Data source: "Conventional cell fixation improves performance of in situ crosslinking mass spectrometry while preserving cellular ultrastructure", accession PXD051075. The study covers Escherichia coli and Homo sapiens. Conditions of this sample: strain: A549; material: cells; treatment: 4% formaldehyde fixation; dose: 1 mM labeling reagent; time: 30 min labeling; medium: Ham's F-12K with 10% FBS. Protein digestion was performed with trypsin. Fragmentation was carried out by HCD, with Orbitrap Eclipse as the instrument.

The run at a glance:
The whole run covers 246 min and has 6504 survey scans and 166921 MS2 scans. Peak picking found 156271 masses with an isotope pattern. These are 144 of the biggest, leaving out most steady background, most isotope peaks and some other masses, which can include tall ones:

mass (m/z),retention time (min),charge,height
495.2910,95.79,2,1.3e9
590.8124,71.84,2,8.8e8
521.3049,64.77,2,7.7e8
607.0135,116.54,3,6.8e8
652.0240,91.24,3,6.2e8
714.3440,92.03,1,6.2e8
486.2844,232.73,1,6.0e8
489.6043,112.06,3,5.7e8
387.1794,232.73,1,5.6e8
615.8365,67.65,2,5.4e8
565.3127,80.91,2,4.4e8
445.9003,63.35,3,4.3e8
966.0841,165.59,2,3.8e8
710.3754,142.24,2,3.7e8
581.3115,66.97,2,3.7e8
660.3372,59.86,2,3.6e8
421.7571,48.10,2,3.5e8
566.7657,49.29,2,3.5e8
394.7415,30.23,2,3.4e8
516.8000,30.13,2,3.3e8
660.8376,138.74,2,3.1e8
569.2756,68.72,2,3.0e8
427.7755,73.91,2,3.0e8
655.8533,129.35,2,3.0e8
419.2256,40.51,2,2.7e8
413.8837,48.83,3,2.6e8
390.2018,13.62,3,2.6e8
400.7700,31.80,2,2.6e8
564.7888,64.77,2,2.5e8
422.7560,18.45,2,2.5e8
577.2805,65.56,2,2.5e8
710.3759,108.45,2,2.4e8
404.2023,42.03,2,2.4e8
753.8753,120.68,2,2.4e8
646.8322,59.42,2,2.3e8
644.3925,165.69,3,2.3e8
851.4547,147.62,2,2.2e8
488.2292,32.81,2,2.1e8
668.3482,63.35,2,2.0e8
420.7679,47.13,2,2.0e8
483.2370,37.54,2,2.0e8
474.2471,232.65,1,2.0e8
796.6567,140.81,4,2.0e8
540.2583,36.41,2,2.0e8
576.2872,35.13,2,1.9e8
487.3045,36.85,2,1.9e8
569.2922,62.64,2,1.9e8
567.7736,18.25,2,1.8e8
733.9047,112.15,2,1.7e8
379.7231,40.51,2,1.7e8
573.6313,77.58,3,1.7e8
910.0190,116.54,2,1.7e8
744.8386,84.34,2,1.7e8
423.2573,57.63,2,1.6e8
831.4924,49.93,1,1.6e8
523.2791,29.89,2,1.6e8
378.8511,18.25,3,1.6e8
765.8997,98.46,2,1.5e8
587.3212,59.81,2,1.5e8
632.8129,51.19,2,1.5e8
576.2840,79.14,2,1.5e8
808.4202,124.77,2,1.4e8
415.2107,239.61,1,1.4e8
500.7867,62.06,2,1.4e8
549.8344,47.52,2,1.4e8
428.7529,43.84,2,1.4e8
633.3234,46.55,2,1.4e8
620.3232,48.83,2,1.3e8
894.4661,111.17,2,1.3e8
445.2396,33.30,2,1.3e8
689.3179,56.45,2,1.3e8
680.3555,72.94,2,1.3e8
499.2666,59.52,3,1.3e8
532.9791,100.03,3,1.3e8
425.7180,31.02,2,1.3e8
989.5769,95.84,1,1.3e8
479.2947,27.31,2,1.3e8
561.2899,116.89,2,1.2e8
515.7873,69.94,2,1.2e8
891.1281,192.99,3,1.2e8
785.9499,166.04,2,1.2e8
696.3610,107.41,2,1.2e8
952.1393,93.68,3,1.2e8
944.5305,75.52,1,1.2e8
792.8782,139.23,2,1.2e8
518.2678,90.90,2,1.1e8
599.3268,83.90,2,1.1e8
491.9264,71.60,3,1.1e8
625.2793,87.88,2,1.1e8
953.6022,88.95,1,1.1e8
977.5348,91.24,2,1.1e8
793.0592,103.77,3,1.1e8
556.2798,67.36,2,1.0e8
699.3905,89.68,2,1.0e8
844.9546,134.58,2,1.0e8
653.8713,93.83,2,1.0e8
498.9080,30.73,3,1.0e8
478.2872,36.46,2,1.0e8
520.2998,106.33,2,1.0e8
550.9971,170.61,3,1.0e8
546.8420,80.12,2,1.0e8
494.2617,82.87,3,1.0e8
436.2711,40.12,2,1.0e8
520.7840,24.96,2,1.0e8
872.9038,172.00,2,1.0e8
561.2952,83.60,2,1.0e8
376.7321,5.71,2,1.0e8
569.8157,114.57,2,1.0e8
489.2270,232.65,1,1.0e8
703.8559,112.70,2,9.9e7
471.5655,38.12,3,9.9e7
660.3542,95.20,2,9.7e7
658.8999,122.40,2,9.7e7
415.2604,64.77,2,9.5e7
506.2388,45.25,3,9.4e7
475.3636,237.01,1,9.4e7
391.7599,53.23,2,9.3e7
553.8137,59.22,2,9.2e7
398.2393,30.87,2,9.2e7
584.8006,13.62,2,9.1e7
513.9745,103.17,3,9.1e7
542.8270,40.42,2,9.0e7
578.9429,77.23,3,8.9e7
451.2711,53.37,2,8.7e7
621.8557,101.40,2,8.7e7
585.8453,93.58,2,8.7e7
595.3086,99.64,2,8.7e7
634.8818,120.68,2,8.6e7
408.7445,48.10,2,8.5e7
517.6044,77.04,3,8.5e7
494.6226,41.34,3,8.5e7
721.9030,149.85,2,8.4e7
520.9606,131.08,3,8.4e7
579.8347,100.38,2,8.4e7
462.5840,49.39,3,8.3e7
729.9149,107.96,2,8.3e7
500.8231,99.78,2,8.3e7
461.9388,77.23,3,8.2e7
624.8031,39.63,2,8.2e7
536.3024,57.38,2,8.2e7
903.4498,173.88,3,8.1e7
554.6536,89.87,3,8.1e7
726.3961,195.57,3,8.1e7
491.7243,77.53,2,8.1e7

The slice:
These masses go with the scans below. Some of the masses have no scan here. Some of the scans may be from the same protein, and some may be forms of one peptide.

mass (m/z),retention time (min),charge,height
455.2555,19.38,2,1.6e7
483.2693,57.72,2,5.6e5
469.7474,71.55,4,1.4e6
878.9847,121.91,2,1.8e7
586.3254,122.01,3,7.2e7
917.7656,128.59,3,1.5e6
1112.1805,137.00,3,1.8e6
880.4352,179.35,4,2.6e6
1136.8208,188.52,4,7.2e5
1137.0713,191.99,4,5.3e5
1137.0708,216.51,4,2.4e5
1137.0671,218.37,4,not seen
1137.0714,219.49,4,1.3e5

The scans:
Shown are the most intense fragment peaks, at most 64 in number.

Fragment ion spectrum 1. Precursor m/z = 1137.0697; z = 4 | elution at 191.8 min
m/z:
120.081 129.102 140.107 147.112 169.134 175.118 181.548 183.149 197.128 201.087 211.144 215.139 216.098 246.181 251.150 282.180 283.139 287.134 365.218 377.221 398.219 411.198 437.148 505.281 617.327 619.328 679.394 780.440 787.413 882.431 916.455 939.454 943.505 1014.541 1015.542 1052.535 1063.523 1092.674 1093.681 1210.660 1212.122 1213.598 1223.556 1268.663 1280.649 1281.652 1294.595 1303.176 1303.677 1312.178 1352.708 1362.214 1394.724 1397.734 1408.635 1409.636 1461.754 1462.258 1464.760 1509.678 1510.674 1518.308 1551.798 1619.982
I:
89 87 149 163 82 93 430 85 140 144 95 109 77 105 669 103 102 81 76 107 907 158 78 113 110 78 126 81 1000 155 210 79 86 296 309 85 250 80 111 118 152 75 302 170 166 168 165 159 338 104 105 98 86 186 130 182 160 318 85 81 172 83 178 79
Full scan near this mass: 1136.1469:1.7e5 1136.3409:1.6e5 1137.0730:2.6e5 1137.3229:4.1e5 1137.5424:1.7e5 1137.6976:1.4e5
Matches:
1. IHFPLATYAPVISAEK[Carbamidomethyl]AYHEQLSVAEITNAC[Carbamidomethyl]FEPANQMVK (55%)
2. IHFPLATYAPVISAE[Carbamidomethyl]KAYHEQLSVAEITNAC[Carbamidomethyl]FEPANQMVK (5%)
These differ only in where the modification sits.
Protein: Tubulin alpha-1B chain (TUBA1B, P68363) (or a close relative), if the peptide is right
Ions assigned for the first candidate:
* 147.112 = y1
* 246.181 = y2
* 377.221 = y3
* 505.281 = y4
* 619.328 = y5
* 787.413 = y7
* 916.455 = y8
* 1063.523 = y9
* 1223.556 = y10
* 1294.595 = y11
* 1408.635 = y12
* 1509.678 = y13
* 251.150 = b2
* 398.219 = b3
* 679.394 = b6
* 780.440 = b7
* 943.505 = b8
* 1014.541 = b9
* 1210.660 = b11
* 1015.542 = b18^2
* 1362.214 = b24^2
* 1397.734 = b25^2
* 1462.258 = b26^2
* 129.102 = y1-H2O
* 1303.677 = b23-H2O^2
* 169.134 = internal-PV-CO
* 183.149 = internal-PL-CO
* 197.128 = internal-PV
* 201.087 = internal-AE
* 211.144 = internal-PL
* 215.139 = internal-IT
* 216.098 = internal-TN
* 282.180 = internal-PLA
* 283.139 = internal-PAN
* 287.134 = internal-TNA
* 411.198 = internal-PANQ
* 437.148 = internal-C[Carbamidomethyl]FE
* 617.327 = internal-PLATYA
* 120.081 = imm. F
* 1409.636 = y12+i

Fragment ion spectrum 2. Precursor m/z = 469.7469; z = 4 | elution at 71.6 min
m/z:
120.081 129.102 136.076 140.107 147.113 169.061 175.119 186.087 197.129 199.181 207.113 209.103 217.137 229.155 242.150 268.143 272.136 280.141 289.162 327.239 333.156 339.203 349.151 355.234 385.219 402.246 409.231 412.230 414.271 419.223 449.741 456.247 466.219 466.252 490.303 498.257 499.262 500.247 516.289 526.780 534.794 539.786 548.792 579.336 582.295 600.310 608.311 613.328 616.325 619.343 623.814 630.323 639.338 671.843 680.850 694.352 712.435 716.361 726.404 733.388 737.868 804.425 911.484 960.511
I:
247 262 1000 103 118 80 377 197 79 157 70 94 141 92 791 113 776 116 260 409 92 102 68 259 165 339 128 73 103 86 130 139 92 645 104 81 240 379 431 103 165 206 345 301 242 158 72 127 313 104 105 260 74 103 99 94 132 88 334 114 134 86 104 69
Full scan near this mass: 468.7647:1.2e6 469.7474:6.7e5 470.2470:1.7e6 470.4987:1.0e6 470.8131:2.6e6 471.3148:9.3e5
Matches:
1. RN[Deamidated]LDIERPTYTNLNR (90%)
Protein: Tubulin alpha-1B chain (TUBA1B, P68363) (or a close relative)
Ions assigned:
* 175.119 = y1
* 289.162 = y2
* 402.246 = y3
* 516.289 = y4
* 272.136 = b2
* 385.219 = b3
* 500.247 = b4
* 613.328 = b5
* 449.741 = b7^2
* 548.792 = b9^2
* 630.323 = b10^2
* 680.850 = b11^2
* 737.868 = b12^2
* 499.262 = y4-NH3
* 600.310 = y5-NH3
* 623.814 = y10-NH3^2
* 539.786 = b9-H2O^2
* 671.843 = b11-H2O^2
* 136.076 = imm. Y

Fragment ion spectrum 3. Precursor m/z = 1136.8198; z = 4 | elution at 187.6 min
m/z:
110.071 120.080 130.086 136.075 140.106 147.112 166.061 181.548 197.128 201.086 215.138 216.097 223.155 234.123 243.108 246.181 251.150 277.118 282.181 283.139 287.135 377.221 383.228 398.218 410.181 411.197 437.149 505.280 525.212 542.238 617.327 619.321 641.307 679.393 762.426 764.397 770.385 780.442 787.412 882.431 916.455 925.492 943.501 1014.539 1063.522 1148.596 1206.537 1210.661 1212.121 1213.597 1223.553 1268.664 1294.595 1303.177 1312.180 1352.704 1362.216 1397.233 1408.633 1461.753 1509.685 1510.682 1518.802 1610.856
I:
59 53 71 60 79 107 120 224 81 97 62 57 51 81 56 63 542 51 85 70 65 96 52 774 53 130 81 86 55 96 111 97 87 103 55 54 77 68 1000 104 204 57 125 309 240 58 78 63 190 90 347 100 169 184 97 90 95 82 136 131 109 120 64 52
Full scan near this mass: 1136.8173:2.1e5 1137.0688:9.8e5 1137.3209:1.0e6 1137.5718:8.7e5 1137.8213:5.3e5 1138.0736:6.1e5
Matches:
1. IHFPLATYAPVISAEK[Propionyl]AYHEQLSVAEITNAC[Carbamidomethyl]FEPANQMVK (85%)
Protein: Tubulin alpha-1B chain (TUBA1B, P68363) (or a close relative)
Ions assigned:
* 147.112 = y1
* 246.181 = y2
* 377.221 = y3
* 505.280 = y4
* 619.321 = y5
* 787.412 = y7
* 916.455 = y8
* 1063.522 = y9
* 1223.553 = y10
* 1294.595 = y11
* 1408.633 = y12
* 1509.685 = y13
* 251.150 = b2
* 398.218 = b3
* 679.393 = b6
* 780.442 = b7
* 943.501 = b8
* 1014.539 = b9
* 1210.661 = b11
* 1610.856 = b15
* 1212.121 = b21^2
* 1268.664 = b22^2
* 1312.180 = b23^2
* 1397.233 = b25^2
* 1461.753 = b26^2
* 130.086 = y1-NH3
* 770.385 = y7-NH3
* 1206.537 = y10-NH3
* 762.426 = b7-H2O
* 925.492 = b8-H2O
* 1303.177 = b23-H2O^2
* 1352.704 = b24-H2O^2
* 223.155 = a2
* 197.128 = internal-PV
* 201.086 = internal-AE
* 215.138 = internal-IT
* 216.097 = internal-TN
* 243.108 = internal-NQ
* 277.118 = internal-FE
* 282.181 = internal-PLA
* 283.139 = internal-PAN
* 287.135 = internal-TNA
* 383.228 = internal-PLAT
* 411.197 = internal-PANQ
* 437.149 = internal-C[Carbamidomethyl]FE
* 542.238 = internal-PANQM
* 617.327 = internal-PLATYA
* 641.307 = internal-PANQMV
* 110.071 = imm. H
* 120.080 = imm. F
* 136.075 = imm. Y
* 1510.682 = y13+i

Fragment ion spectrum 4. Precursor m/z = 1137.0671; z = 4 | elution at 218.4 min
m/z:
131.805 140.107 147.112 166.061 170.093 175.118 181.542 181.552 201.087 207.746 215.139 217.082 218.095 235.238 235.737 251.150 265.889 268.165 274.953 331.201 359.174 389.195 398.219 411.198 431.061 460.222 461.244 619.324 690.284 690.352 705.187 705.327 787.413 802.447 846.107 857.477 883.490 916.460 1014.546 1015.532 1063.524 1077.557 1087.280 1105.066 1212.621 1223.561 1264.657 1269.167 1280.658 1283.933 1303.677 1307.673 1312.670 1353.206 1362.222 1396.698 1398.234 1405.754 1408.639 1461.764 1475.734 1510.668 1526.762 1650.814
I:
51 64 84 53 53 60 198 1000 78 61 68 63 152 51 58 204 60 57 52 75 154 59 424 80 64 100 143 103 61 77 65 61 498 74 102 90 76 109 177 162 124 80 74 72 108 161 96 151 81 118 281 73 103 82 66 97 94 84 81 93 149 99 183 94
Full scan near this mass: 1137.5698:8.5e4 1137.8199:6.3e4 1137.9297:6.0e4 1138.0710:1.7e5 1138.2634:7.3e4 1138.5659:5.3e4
Matches:
1. IHFPLATYAPVISAEK[Carbamidomethyl]AYHEQLSVAEITNAC[Carbamidomethyl]FEPANQMVK (30%)
Protein: Tubulin alpha-1B chain (TUBA1B, P68363) (or a close relative), if the peptide is right
Ions assigned:
* 147.112 = y1
* 619.324 = y5
* 690.352 = y6
* 787.413 = y7
* 916.460 = y8
* 1063.524 = y9
* 1223.561 = y10
* 1408.639 = y12
* 251.150 = b2
* 398.219 = b3
* 1014.546 = b9
* 1015.532 = b18^2
* 1212.621 = b21^2
* 1269.167 = b22^2
* 1312.670 = b23^2
* 1362.222 = b24^2
* 331.201 = b6-H2O^2
* 1303.677 = b23-H2O^2
* 1353.206 = b24-H2O^2
* 268.165 = internal-APV
* 359.174 = internal-QMV
* 411.198 = internal-PANQ

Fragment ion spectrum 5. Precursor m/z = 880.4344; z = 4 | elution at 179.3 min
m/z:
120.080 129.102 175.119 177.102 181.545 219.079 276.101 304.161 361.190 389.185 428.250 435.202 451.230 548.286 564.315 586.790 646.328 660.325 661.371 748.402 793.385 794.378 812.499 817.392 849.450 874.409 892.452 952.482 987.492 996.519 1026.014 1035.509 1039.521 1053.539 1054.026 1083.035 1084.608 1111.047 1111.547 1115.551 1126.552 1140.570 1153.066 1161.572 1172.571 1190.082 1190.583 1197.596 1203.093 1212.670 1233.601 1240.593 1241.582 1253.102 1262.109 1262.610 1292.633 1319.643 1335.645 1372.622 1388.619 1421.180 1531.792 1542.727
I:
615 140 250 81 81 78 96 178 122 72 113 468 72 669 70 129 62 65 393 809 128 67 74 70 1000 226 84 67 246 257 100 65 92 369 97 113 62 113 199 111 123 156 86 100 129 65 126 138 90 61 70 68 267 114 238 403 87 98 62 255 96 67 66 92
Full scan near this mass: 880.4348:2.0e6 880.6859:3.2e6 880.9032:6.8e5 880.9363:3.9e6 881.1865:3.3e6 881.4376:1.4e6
Matches:
1. KLADQC[Carbamidomethyl]TGLQGFLVFHSFGGGTGSGFTSLLMER (99%)
Protein: Tubulin alpha-1B chain (TUBA1B, P68363) (or a close relative)
Ions assigned:
* 175.119 = y1
* 304.161 = y2
* 435.202 = y3
* 548.286 = y4
* 661.371 = y5
* 748.402 = y6
* 849.450 = y7
* 996.519 = y8
* 1053.539 = y9
* 1140.570 = y10
* 1197.596 = y11
* 428.250 = b4
* 817.392 = b7
* 874.409 = b8
* 987.492 = b9
* 1115.551 = b10
* 1172.571 = b11
* 586.790 = b11^2
* 1319.643 = b12
* 660.325 = b12^2
* 1531.792 = b14
* 1054.026 = b19^2
* 1111.047 = b21^2
* 1161.572 = b22^2
* 1190.082 = b23^2
* 1233.601 = b24^2
* 1262.109 = b25^2
* 1335.645 = b26^2
* 1153.066 = b22-NH3^2
* 1253.102 = b25-H2O^2
* 1421.180 = b28-NH3^2
* 120.080 = imm. F
* 1111.547 = b21^2+i
* 1190.583 = b23^2+i
* 1262.610 = b25^2+i

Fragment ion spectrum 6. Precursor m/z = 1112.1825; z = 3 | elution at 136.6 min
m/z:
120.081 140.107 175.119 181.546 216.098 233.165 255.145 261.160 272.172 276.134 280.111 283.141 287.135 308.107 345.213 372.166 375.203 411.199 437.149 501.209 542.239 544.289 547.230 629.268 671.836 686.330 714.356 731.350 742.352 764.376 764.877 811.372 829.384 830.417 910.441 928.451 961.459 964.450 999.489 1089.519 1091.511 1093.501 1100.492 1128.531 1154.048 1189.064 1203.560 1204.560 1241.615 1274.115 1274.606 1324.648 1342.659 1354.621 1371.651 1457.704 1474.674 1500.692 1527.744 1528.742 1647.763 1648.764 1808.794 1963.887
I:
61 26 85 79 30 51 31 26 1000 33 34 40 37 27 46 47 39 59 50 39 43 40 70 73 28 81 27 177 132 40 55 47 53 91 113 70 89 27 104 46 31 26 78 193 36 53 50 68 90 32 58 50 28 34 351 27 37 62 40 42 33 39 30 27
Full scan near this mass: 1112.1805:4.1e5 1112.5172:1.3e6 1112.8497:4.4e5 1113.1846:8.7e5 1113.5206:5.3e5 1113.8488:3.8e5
Matches:
1. AYHEQLSVAEITNAC[Carbamidomethyl]FEPANQMVK[Propionyl]C[Carbamidomethyl]DPR (90%)
Protein: Tubulin alpha-1B chain (TUBA1B, P68363) (or a close relative)
Ions assigned:
* 175.119 = y1
* 272.172 = y2
* 547.230 = y4
* 731.350 = y5
* 830.417 = y6
* 961.459 = y7
* 1089.519 = y8
* 1203.560 = y9
* 1274.606 = y10
* 1371.651 = y11
* 686.330 = y11^2
* 1500.692 = y12
* 1647.763 = y13
* 372.166 = b3
* 501.209 = b4
* 629.268 = b5
* 742.352 = b6
* 829.384 = b7
* 928.451 = b8
* 999.489 = b9
* 1128.531 = b10
* 1241.615 = b11
* 1342.659 = b12
* 671.836 = b12^2
* 1527.744 = b14
* 764.376 = b14^2
* 1963.887 = b17
* 1474.674 = b25^2
* 255.145 = y2-NH3
* 1354.621 = y11-NH3
* 811.372 = b7-H2O
* 910.441 = b8-H2O
* 1324.648 = b12-H2O
* 714.356 = a6
* 216.098 = internal-TN
* 280.111 = internal-C[Carbamidomethyl]F-CO
* 283.141 = internal-PAN
* 287.135 = internal-TNA
* 308.107 = internal-C[Carbamidomethyl]F
* 411.199 = internal-PANQ
* 437.149 = internal-C[Carbamidomethyl]FE
* 542.239 = internal-PANQM
* 120.081 = imm. F
* 764.877 = b14^2+i
* 1204.560 = y9+i
* 1528.742 = b14+i
* 1648.764 = y13+i

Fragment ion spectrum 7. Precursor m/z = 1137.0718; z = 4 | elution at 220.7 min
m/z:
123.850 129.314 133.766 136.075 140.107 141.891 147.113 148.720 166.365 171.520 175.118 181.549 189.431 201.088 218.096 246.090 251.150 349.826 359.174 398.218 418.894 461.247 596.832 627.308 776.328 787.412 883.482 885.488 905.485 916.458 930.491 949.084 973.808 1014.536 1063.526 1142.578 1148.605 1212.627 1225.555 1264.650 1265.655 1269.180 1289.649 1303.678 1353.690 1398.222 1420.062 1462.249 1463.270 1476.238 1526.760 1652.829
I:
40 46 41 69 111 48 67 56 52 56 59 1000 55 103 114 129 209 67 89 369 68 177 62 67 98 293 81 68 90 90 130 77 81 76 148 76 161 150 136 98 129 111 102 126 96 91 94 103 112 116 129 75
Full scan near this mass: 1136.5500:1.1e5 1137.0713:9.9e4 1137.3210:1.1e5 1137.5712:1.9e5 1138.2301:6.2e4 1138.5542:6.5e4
Matches:
1. IHFPLATYAPVISAEK[Carbamidomethyl]AYHEQLSVAEITNAC[Carbamidomethyl]FEPANQMVK (25%)
2. IHFPLATYAPVISAEKAYH[Carbamidomethyl]EQLSVAEITNAC[Carbamidomethyl]FEPANQMVK (10%)
These differ only in where the modification sits.
Protein: Tubulin alpha-1B chain (TUBA1B, P68363) (or a close relative), if the peptide is right
Ions assigned for the first candidate:
* 147.113 = y1
* 787.412 = y7
* 916.458 = y8
* 1063.526 = y9
* 1289.649 = y34^3
* 251.150 = b2
* 398.218 = b3
* 1014.536 = b9
* 1148.605 = b20^2
* 1212.627 = b21^2
* 1269.180 = b22^2
* 1462.249 = b26^2
* 596.832 = b11-H2O^2
* 1303.678 = b23-H2O^2
* 1353.690 = b24-NH3^2
* 1652.829 = b30-H2O^2
* 359.174 = internal-QMV
* 136.075 = imm. Y

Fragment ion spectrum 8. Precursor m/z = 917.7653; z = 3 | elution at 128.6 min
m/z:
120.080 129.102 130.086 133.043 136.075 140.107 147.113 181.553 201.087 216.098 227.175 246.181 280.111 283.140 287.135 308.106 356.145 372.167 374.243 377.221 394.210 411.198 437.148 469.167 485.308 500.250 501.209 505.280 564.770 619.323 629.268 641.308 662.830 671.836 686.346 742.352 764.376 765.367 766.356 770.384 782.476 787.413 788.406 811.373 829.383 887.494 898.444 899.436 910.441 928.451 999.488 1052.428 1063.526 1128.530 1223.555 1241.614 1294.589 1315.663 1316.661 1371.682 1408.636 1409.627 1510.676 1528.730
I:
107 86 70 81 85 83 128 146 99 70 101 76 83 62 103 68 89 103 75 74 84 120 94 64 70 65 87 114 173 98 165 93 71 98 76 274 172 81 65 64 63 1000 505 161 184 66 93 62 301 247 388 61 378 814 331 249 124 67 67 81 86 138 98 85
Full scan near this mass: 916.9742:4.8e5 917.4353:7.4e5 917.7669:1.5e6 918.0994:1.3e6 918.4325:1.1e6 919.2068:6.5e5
Compared with scan 6, this peptide measures about 583.25 Da lighter. Shared peaks include that scan's b5, b6, b7, b8, b9, b10, b11 and b12^2.
Matches:
1. AYHEQLSVAEITN[Deamidated]AC[Carbamidomethyl]FEPANQMVK (85%)
2. AYHEQLSVAEITNAC[Carbamidomethyl]FEPANQMVK at M+1 (15%)
Either deamidation, or the instrument picked a heavier isotope.
Protein: Tubulin alpha-1B chain (TUBA1B, P68363) (or a close relative)
Ions assigned for the first candidate:
* 147.113 = y1
* 246.181 = y2
* 377.221 = y3
* 505.280 = y4
* 619.323 = y5
* 787.413 = y7
* 394.210 = y7^2
* 1063.526 = y9
* 1223.555 = y10
* 1294.589 = y11
* 1409.627 = y12
* 1510.676 = y13
* 372.167 = b3
* 501.209 = b4
* 629.268 = b5
* 742.352 = b6
* 829.383 = b7
* 928.451 = b8
* 999.488 = b9
* 500.250 = b9^2
* 1128.530 = b10
* 564.770 = b10^2
* 1241.614 = b11
* 671.836 = b12^2
* 1528.730 = b14
* 129.102 = y1-H2O
* 130.086 = y1-NH3
* 770.384 = y7-NH3
* 898.444 = y8-H2O
* 899.436 = y8-NH3
* 811.373 = b7-H2O
* 910.441 = b8-H2O
* 662.830 = b12-H2O^2
* 201.087 = internal-AE
* 280.111 = internal-C[Carbamidomethyl]F-CO
* 283.140 = internal-PAN
* 308.106 = internal-C[Carbamidomethyl]F
* 411.198 = internal-PANQ
* 437.148 = internal-C[Carbamidomethyl]FE
* 641.308 = internal-PANQMV
* 120.080 = imm. F
* 133.043 = imm. C(cam)
* 136.075 = imm. Y

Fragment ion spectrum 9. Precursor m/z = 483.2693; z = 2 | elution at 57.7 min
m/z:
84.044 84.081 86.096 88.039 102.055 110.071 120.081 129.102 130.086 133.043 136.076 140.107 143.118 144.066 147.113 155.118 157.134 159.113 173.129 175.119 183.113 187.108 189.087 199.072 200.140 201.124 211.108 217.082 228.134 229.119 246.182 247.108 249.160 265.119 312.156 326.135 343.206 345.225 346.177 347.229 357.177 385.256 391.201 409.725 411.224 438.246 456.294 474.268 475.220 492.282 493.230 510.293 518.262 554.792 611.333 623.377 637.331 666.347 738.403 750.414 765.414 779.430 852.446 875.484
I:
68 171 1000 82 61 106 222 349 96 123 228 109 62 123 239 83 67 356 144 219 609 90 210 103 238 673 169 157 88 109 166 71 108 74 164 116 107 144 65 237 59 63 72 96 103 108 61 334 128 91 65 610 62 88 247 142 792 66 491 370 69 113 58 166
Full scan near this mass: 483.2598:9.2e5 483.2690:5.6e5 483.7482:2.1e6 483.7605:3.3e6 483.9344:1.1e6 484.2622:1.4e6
Matches:
1. LSVDYGK[Propionyl]K (90%)
Protein: Tubulin alpha-1B chain (TUBA1B, P68363) (or a close relative)
Ions assigned:
* 147.113 = y1
* 666.347 = y5
* 765.414 = y6
* 852.446 = y7
* 201.124 = b2
* 129.102 = y1-H2O
* 130.086 = y1-NH3
* 183.113 = b2-H2O
* 173.129 = a2
* 474.268 = precursor-H2O^2
* 84.081 = imm. K-NH3
* 86.096 = imm. L/I
* 88.039 = imm. D
* 136.076 = imm. Y

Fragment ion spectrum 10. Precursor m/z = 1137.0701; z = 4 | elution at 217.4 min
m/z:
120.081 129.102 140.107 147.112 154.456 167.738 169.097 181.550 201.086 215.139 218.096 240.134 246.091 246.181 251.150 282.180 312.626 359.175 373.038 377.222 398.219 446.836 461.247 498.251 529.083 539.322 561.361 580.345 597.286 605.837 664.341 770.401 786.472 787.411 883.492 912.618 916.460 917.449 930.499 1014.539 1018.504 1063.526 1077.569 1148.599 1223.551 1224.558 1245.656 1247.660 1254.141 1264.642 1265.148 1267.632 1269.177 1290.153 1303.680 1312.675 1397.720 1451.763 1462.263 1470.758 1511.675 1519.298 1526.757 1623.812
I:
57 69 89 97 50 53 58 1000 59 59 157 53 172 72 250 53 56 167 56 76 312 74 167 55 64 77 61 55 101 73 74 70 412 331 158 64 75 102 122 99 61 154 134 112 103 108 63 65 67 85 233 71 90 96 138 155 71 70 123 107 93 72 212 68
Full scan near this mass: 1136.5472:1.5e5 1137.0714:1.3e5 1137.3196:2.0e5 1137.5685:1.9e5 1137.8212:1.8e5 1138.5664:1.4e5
Matches:
1. IHFPLATYAPVISAEK[Carbamidomethyl]AYHEQLSVAEITNAC[Carbamidomethyl]FEPANQMVK (25%)
2. IHFPLATYAPVISAEKAYH[Carbamidomethyl]EQLSVAEITNAC[Carbamidomethyl]FEPANQMVK (10%)
These differ only in where the modification sits.
Protein: Tubulin alpha-1B chain (TUBA1B, P68363) (or a close relative), if the peptide is right
Ions assigned for the first candidate:
* 147.112 = y1
* 246.181 = y2
* 377.222 = y3
* 787.411 = y7
* 916.460 = y8
* 1063.526 = y9
* 1223.551 = y10
* 917.449 = y24^3
* 251.150 = b2
* 398.219 = b3
* 1014.539 = b9
* 605.837 = b11^2
* 1148.599 = b20^2
* 1269.177 = b22^2
* 1312.675 = b23^2
* 1397.720 = b25^2
* 1462.263 = b26^2
* 129.102 = y1-H2O
* 770.401 = y7-NH3
* 1303.680 = b23-H2O^2
* 282.180 = internal-PLA
* 359.175 = internal-QMV
* 120.081 = imm. F
* 1224.558 = y10+i

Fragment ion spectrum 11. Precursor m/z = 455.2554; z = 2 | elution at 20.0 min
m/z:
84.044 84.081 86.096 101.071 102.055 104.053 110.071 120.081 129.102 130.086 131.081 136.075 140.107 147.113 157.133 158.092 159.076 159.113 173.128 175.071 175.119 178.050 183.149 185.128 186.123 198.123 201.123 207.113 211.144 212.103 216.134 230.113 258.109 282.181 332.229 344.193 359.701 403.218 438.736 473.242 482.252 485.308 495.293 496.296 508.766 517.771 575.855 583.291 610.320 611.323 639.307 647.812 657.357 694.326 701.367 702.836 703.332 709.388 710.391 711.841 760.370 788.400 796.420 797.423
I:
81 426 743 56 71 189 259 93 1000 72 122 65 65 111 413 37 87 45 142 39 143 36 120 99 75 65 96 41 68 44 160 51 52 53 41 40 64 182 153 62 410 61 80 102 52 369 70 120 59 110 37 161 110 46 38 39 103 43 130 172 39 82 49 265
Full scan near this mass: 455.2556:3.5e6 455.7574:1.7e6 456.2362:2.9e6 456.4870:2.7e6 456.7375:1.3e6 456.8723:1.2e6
Relative to scan 9, the neutral mass is about 56.03 Da lighter. Recurring here: that scan's b2 and y1. Moved by the same mass: scan 9's y5 to 610.320, y6 to 709.388, y7 to 796.420.
Matches:
1. LSVDYGKK (99%)
Protein: Tubulin alpha-1B chain (TUBA1B, P68363) (or a close relative)
Ions assigned:
* 147.113 = y1
* 332.229 = y3
* 495.293 = y4
* 610.320 = y5
* 709.388 = y6
* 796.420 = y7
* 201.123 = b2
* 129.102 = y1-H2O
* 130.086 = y1-NH3
* 282.181 = b3-H2O
* 173.128 = a2
* 84.081 = imm. K-NH3
* 86.096 = imm. L/I
* 136.075 = imm. Y

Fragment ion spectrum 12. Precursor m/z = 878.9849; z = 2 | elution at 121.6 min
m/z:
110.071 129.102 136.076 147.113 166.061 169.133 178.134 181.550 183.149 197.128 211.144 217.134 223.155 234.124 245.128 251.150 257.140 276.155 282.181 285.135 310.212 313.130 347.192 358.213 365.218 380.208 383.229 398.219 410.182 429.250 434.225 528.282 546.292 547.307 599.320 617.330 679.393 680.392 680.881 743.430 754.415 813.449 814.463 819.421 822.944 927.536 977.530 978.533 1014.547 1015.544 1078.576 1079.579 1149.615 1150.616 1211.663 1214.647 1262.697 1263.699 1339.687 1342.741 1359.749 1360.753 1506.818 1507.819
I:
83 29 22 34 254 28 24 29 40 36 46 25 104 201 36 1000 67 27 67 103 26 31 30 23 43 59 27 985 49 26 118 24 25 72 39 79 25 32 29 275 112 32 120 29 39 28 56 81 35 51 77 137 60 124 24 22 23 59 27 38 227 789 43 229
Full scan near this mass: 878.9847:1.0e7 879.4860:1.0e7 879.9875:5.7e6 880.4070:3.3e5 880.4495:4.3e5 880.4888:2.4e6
Against scan 3, the neutral mass is about 2787.29 Da lighter. Recurring here: that scan's b2, b3, b6, b9 and y1.
Matches:
1. IHFPLATYAPVISAEK (99%)
Protein: Tubulin alpha-1B chain (TUBA1B, P68363) (or a close relative)
Ions assigned:
* 147.113 = y1
* 276.155 = y2
* 347.192 = y3
* 434.225 = y4
* 547.307 = y5
* 743.430 = y7
* 814.463 = y8
* 977.530 = y9
* 1078.576 = y10
* 1149.615 = y11
* 1262.697 = y12
* 1359.749 = y13
* 1506.818 = y14
* 251.150 = b2
* 398.219 = b3
* 679.393 = b6
* 1014.547 = b9
* 129.102 = y1-H2O
* 380.208 = b3-H2O
* 223.155 = a2
* 169.133 = internal-PV-CO
* 183.149 = internal-PL-CO
* 197.128 = internal-PV
* 211.144 = internal-PL
* 217.134 = internal-FP-CO
* 245.128 = internal-FP
* 257.140 = internal-HF-CO
* 282.181 = internal-PLA
* 285.135 = internal-HF
* 310.212 = internal-PVI
* 358.213 = internal-FPL
* 383.229 = internal-PLAT
* 429.250 = internal-FPLA
* 546.292 = internal-PLATY
* 617.330 = internal-PLATYA
* 110.071 = imm. H
* 136.076 = imm. Y

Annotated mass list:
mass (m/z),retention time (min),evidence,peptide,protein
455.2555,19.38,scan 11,LSVDYGKK,TUBA1B (or a close relative)
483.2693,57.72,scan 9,LSVDYGK[Propionyl]K,TUBA1B (or a close relative)
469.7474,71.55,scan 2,RN[Deamidated]LDIERPTYTNLNR,TUBA1B (or a close relative)
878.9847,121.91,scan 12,IHFPLATYAPVISAEK,TUBA1B (or a close relative)
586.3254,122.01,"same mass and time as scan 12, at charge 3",IHFPLATYAPVISAEK,TUBA1B (or a close relative)
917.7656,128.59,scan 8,AYHEQLSVAEITN[Deamidated]AC[Carbamidomethyl]FEPANQMVK,TUBA1B (or a close relative)
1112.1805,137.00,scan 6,AYHEQLSVAEITNAC[Carbamidomethyl]FEPANQMVK[Propionyl]C[Carbamidomethyl]DPR,TUBA1B (or a close relative)
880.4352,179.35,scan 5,KLADQC[Carbamidomethyl]TGLQGFLVFHSFGGGTGSGFTSLLMER,TUBA1B (or a close relative)
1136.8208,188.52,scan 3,IHFPLATYAPVISAEK[Propionyl]AYHEQLSVAEITNAC[Carbamidomethyl]FEPANQMVK,TUBA1B (or a close relative)
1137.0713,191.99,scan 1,IHFPLATYAPVISAEK[Carbamidomethyl]AYHEQLSVAEITNAC[Carbamidomethyl]FEPANQMVK (uncertain),"TUBA1B (or a close relative), if the peptide is right"
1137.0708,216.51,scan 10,IHFPLATYAPVISAEK[Carbamidomethyl]AYHEQLSVAEITNAC[Carbamidomethyl]FEPANQMVK (only a guess),"TUBA1B (or a close relative), if the peptide is right"
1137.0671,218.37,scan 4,IHFPLATYAPVISAEK[Carbamidomethyl]AYHEQLSVAEITNAC[Carbamidomethyl]FEPANQMVK (only a guess),"TUBA1B (or a close relative), if the peptide is right"
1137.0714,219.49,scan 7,IHFPLATYAPVISAEK[Carbamidomethyl]AYHEQLSVAEITNAC[Carbamidomethyl]FEPANQMVK (only a guess),"TUBA1B (or a close relative), if the peptide is right"

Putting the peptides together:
- Scans 2, 3, 5, 6, 8, 9, 11 and 12: 7 peptides of Tubulin alpha-1B chain (TUBA1B, P68363). These scans cover residues 124-164, 215-229 and 265-308 of its 451 residues. Each could also come from a close relative. Scans 1, 4, 7 and 10 may belong here too.